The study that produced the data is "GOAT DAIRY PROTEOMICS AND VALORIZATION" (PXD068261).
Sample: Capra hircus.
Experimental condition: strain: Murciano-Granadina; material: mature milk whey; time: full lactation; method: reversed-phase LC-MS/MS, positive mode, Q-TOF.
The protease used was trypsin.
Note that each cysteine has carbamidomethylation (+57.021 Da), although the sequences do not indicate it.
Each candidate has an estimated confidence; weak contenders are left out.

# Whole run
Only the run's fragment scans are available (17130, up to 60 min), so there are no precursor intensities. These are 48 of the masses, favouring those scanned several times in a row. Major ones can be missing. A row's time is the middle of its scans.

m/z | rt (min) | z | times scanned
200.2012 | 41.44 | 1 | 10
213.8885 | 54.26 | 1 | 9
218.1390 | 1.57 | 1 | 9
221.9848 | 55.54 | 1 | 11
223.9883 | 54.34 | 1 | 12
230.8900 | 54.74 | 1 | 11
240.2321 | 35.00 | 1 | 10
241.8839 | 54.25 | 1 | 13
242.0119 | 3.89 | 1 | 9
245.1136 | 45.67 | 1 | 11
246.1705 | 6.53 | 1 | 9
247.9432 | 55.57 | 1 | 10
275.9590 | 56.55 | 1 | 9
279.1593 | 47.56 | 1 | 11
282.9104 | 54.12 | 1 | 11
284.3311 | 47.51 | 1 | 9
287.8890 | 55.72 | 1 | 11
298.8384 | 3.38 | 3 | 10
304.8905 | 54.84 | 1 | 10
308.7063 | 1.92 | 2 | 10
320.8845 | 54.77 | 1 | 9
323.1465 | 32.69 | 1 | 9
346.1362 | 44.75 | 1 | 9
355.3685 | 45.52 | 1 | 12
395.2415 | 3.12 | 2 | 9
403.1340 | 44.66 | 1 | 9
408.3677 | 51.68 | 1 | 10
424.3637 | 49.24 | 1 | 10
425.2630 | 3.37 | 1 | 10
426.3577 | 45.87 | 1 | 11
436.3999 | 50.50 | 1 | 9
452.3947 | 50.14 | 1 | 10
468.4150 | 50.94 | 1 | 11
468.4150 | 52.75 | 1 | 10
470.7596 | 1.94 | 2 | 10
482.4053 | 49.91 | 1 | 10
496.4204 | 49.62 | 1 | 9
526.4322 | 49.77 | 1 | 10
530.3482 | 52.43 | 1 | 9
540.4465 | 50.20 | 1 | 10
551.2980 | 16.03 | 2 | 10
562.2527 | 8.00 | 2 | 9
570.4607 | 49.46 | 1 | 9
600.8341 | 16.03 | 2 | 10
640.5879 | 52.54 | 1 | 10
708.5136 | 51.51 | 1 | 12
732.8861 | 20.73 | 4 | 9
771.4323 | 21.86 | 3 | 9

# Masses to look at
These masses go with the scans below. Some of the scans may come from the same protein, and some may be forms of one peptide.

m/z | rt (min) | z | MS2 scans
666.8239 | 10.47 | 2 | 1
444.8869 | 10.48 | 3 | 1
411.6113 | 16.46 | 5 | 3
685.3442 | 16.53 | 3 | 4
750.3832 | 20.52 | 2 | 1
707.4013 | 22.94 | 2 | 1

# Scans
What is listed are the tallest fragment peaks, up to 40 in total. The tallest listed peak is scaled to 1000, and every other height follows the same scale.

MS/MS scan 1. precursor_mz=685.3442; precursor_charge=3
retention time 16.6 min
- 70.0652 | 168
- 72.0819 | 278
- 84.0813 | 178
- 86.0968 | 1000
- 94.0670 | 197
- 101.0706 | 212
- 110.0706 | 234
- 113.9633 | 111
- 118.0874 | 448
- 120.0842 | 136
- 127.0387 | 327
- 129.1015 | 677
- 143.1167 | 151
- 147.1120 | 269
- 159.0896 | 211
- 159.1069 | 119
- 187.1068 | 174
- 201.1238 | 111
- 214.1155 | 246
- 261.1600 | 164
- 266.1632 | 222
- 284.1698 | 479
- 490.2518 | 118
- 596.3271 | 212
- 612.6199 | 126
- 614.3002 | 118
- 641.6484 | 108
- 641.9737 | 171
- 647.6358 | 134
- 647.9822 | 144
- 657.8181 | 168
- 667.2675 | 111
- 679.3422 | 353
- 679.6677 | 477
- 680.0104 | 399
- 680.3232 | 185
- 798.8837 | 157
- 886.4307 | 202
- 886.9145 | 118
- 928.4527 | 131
Marked peaks: 147.11 [y1 +K] | 284.17 [y2 +H] | 201.12 [b2 +LS] | 657.82 [b11++] | 129.10 [y1-H2O] | 266.16 [y2-H2O] | 679.34 [parent-H2O+++] | 679.67 [parent-NH3+++] | 84.08 [imm(K-NH3)] | 86.10 [imm(L/I)] | 101.07 [imm(Q)] | 110.07 [imm(H)]
Match: LSQEFHSLEDKLDLDHK
Certainty: highly likely
Source protein: Secreted phosphoprotein 1 (SPP1, A0A452EN89)

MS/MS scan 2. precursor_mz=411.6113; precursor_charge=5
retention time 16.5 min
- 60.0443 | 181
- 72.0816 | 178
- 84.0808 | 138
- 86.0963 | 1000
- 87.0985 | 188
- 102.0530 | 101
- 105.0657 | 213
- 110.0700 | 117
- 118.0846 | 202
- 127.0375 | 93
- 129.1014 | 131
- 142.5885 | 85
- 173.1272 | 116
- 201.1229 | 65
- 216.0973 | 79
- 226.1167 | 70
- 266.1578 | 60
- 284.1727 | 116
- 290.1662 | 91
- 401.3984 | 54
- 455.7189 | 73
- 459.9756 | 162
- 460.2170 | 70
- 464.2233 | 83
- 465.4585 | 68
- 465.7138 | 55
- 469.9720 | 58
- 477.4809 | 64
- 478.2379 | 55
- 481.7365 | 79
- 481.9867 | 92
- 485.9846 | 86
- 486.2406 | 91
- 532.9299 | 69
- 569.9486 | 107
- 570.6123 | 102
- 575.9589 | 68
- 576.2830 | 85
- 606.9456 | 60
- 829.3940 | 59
Marked peaks: 284.17 [y2 +HK] | 142.59 [y2++] | 290.17 [y7+++] | 532.93 [y13+++] | 575.96 [y14+++ +E] | 201.12 [b2 +LS] | 829.39 [b7] | 129.10 [y1-H2O] | 173.13 [a2] | 60.04 [imm(S)] | 84.08 [imm(K-NH3)] | 86.10 [imm(L/I)] | 110.07 [imm(H)] | 87.10 [imm(L/I) 13C]
Match: LSQEFHSLEDKLDLDHK
Certainty: highly likely
Source protein: Secreted phosphoprotein 1 (SPP1, A0A452EN89)

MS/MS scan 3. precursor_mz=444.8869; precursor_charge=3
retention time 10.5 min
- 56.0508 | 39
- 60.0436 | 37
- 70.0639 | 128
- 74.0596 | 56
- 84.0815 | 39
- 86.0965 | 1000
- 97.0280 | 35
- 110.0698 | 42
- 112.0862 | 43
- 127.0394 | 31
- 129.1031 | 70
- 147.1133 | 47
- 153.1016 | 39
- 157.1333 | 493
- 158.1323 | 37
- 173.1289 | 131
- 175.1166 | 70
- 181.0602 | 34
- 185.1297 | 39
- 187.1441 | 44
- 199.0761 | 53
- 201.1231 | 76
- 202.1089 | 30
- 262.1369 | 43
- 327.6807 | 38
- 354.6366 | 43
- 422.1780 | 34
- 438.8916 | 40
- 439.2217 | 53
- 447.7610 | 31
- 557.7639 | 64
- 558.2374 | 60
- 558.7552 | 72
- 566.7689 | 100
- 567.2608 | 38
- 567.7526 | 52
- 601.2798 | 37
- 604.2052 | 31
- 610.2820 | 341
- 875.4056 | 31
Marked peaks: 147.11 [y1 +K] | 74.06 [y1++] | 262.14 [y2 +D] | 566.77 [y9++] | 610.28 [y10++ +S] | 201.12 [b2 +LS] | 129.10 [y1-H2O] | 557.76 [y9-H2O++] | 601.28 [y10-H2O++] | 173.13 [a2] | 60.04 [imm(S)] | 84.08 [imm(K-NH3)] | 86.10 [imm(L/I)] | 110.07 [imm(H)]
Match: LSQEFHSLEDK
Certainty: highly likely
Source protein: Secreted phosphoprotein 1 (SPP1, A0A452EN89)

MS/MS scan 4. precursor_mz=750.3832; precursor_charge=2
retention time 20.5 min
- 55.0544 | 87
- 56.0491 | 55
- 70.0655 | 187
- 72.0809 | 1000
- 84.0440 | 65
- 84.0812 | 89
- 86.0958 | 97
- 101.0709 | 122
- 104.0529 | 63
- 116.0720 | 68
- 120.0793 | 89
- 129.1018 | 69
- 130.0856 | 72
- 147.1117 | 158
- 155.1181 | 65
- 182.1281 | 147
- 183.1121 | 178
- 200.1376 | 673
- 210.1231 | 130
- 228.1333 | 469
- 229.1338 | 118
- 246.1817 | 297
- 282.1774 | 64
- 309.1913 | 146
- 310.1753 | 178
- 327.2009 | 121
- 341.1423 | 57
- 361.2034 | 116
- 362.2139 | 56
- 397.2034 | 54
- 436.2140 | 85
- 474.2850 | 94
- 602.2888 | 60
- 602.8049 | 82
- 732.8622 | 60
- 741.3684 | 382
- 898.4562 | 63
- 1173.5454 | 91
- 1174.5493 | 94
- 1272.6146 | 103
Marked peaks: 147.11 [y1 +K] | 246.18 [y2 +V] | 361.20 [y3 +D] | 474.29 [y4 +L] | 898.46 [y7 +NYF] | 1173.55 [y10 +SGM] | 1272.61 [y11 +V] | 228.13 [b2 +QV] | 327.20 [b3 +V] | 602.29 [b6 +SGM] | 129.10 [y1-H2O] | 130.09 [y1-NH3] | 210.12 [b2-H2O] | 309.19 [b3-H2O] | 310.18 [b3-NH3] | 397.20 [b4-NH3] | 101.07 [a1] | 200.14 [a2] | 741.37 [parent-H2O++] | 72.08 [imm(V)] | 84.04 [imm(Q-NH3)] | 84.08 [imm(K-NH3)] | 86.10 [imm(L/I)] | 104.05 [imm(M)] | 120.08 [imm(F)] | 229.13 [b2 13C] | 1174.55 [y10 13C]
Match: QVVSGMNYFLDVK
Certainty: almost certain
Source protein: Cystatin C (CST3, A0A452DYR7)

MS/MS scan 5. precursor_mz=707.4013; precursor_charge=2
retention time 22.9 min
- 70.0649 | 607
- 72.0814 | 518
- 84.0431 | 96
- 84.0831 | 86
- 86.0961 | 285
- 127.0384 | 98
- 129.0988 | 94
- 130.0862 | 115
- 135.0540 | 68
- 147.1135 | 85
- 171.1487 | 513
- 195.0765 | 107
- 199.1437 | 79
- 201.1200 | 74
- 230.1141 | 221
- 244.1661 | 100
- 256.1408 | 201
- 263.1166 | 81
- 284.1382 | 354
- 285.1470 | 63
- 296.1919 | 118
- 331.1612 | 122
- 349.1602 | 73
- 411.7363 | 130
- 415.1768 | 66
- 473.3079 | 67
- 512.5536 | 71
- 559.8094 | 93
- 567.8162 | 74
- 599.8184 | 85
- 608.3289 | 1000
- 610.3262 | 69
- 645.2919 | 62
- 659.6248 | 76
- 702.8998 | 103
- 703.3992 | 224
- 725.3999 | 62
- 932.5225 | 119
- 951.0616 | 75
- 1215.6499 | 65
Marked peaks: 147.11 [y1 +K] | 473.31 [y4 +NLV] | 932.52 [y8] | 559.81 [y9++ +W] | 1215.65 [y10 +P] | 608.33 [y10++] | 199.14 [b2 +VV] | 296.19 [b3 +P] | 130.09 [y1-NH3] | 599.82 [y10-NH3++] | 171.15 [a2] | 284.14 [internal PW] | 415.18 [internal PWM] | 70.06 [imm(P)] | 72.08 [imm(V)] | 86.10 [imm(L/I)]
Match: VVPWMNTINLVK
Certainty: more likely than not
Source protein: Cystatin C (CST3, A0A452DYR7), if the peptide is right

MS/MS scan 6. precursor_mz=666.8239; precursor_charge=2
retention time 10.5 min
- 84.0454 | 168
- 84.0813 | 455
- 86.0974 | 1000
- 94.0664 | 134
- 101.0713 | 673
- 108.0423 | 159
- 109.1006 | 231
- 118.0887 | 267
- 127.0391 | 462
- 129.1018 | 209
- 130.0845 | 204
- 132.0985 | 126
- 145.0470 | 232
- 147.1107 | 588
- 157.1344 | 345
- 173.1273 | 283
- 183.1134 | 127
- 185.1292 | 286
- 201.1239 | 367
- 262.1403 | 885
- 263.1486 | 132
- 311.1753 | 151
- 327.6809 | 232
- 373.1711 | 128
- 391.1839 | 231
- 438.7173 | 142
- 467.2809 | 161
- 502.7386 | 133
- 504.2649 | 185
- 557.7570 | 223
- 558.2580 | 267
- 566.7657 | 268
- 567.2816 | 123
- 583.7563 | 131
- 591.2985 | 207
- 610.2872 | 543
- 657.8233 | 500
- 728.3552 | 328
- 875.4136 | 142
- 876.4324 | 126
Same neutral mass as scan 3, at another charge and at about the same time. Recurring here: that scan's b2, y1, y2, y9++ and y10++.
Marked peaks: 147.11 [y1 +K] | 262.14 [y2 +D] | 391.18 [y3 +E] | 504.26 [y4 +L] | 591.30 [y5 +S] | 728.36 [y6 +H] | 875.41 [y7 +F] | 502.74 [y8++ +E] | 566.77 [y9++ +Q] | 610.29 [y10++ +S] | 201.12 [b2 +LS] | 129.10 [y1-H2O] | 130.08 [y1-NH3] | 373.17 [y3-H2O] | 557.76 [y9-H2O++] | 558.26 [y9-NH3++] | 183.11 [b2-H2O] | 311.18 [b3-H2O] | 173.13 [a2] | 657.82 [parent-H2O++] | 84.05 [imm(E-H2O)] | 84.08 [imm(K-NH3)] | 86.10 [imm(L/I)] | 101.07 [imm(Q)]
Match: LSQEFHSLEDK
Certainty: almost certain
Source protein: Secreted phosphoprotein 1 (SPP1, A0A452EN89)

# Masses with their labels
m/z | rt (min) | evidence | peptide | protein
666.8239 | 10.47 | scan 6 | LSQEFHSLEDK | SPP1
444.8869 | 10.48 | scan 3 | LSQEFHSLEDK | SPP1
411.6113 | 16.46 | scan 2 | LSQEFHSLEDKLDLDHK | SPP1
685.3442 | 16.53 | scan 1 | LSQEFHSLEDKLDLDHK | SPP1
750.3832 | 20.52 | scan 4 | QVVSGMNYFLDVK | CST3
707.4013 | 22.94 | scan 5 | VVPWMNTINLVK (uncertain) | CST3, if the peptide is right

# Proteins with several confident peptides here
- Scans 1, 2, 3 and 6: 2 peptides of Secreted phosphoprotein 1 (SPP1, A0A452EN89). These scans cover residues 240-256 of its 279 residues.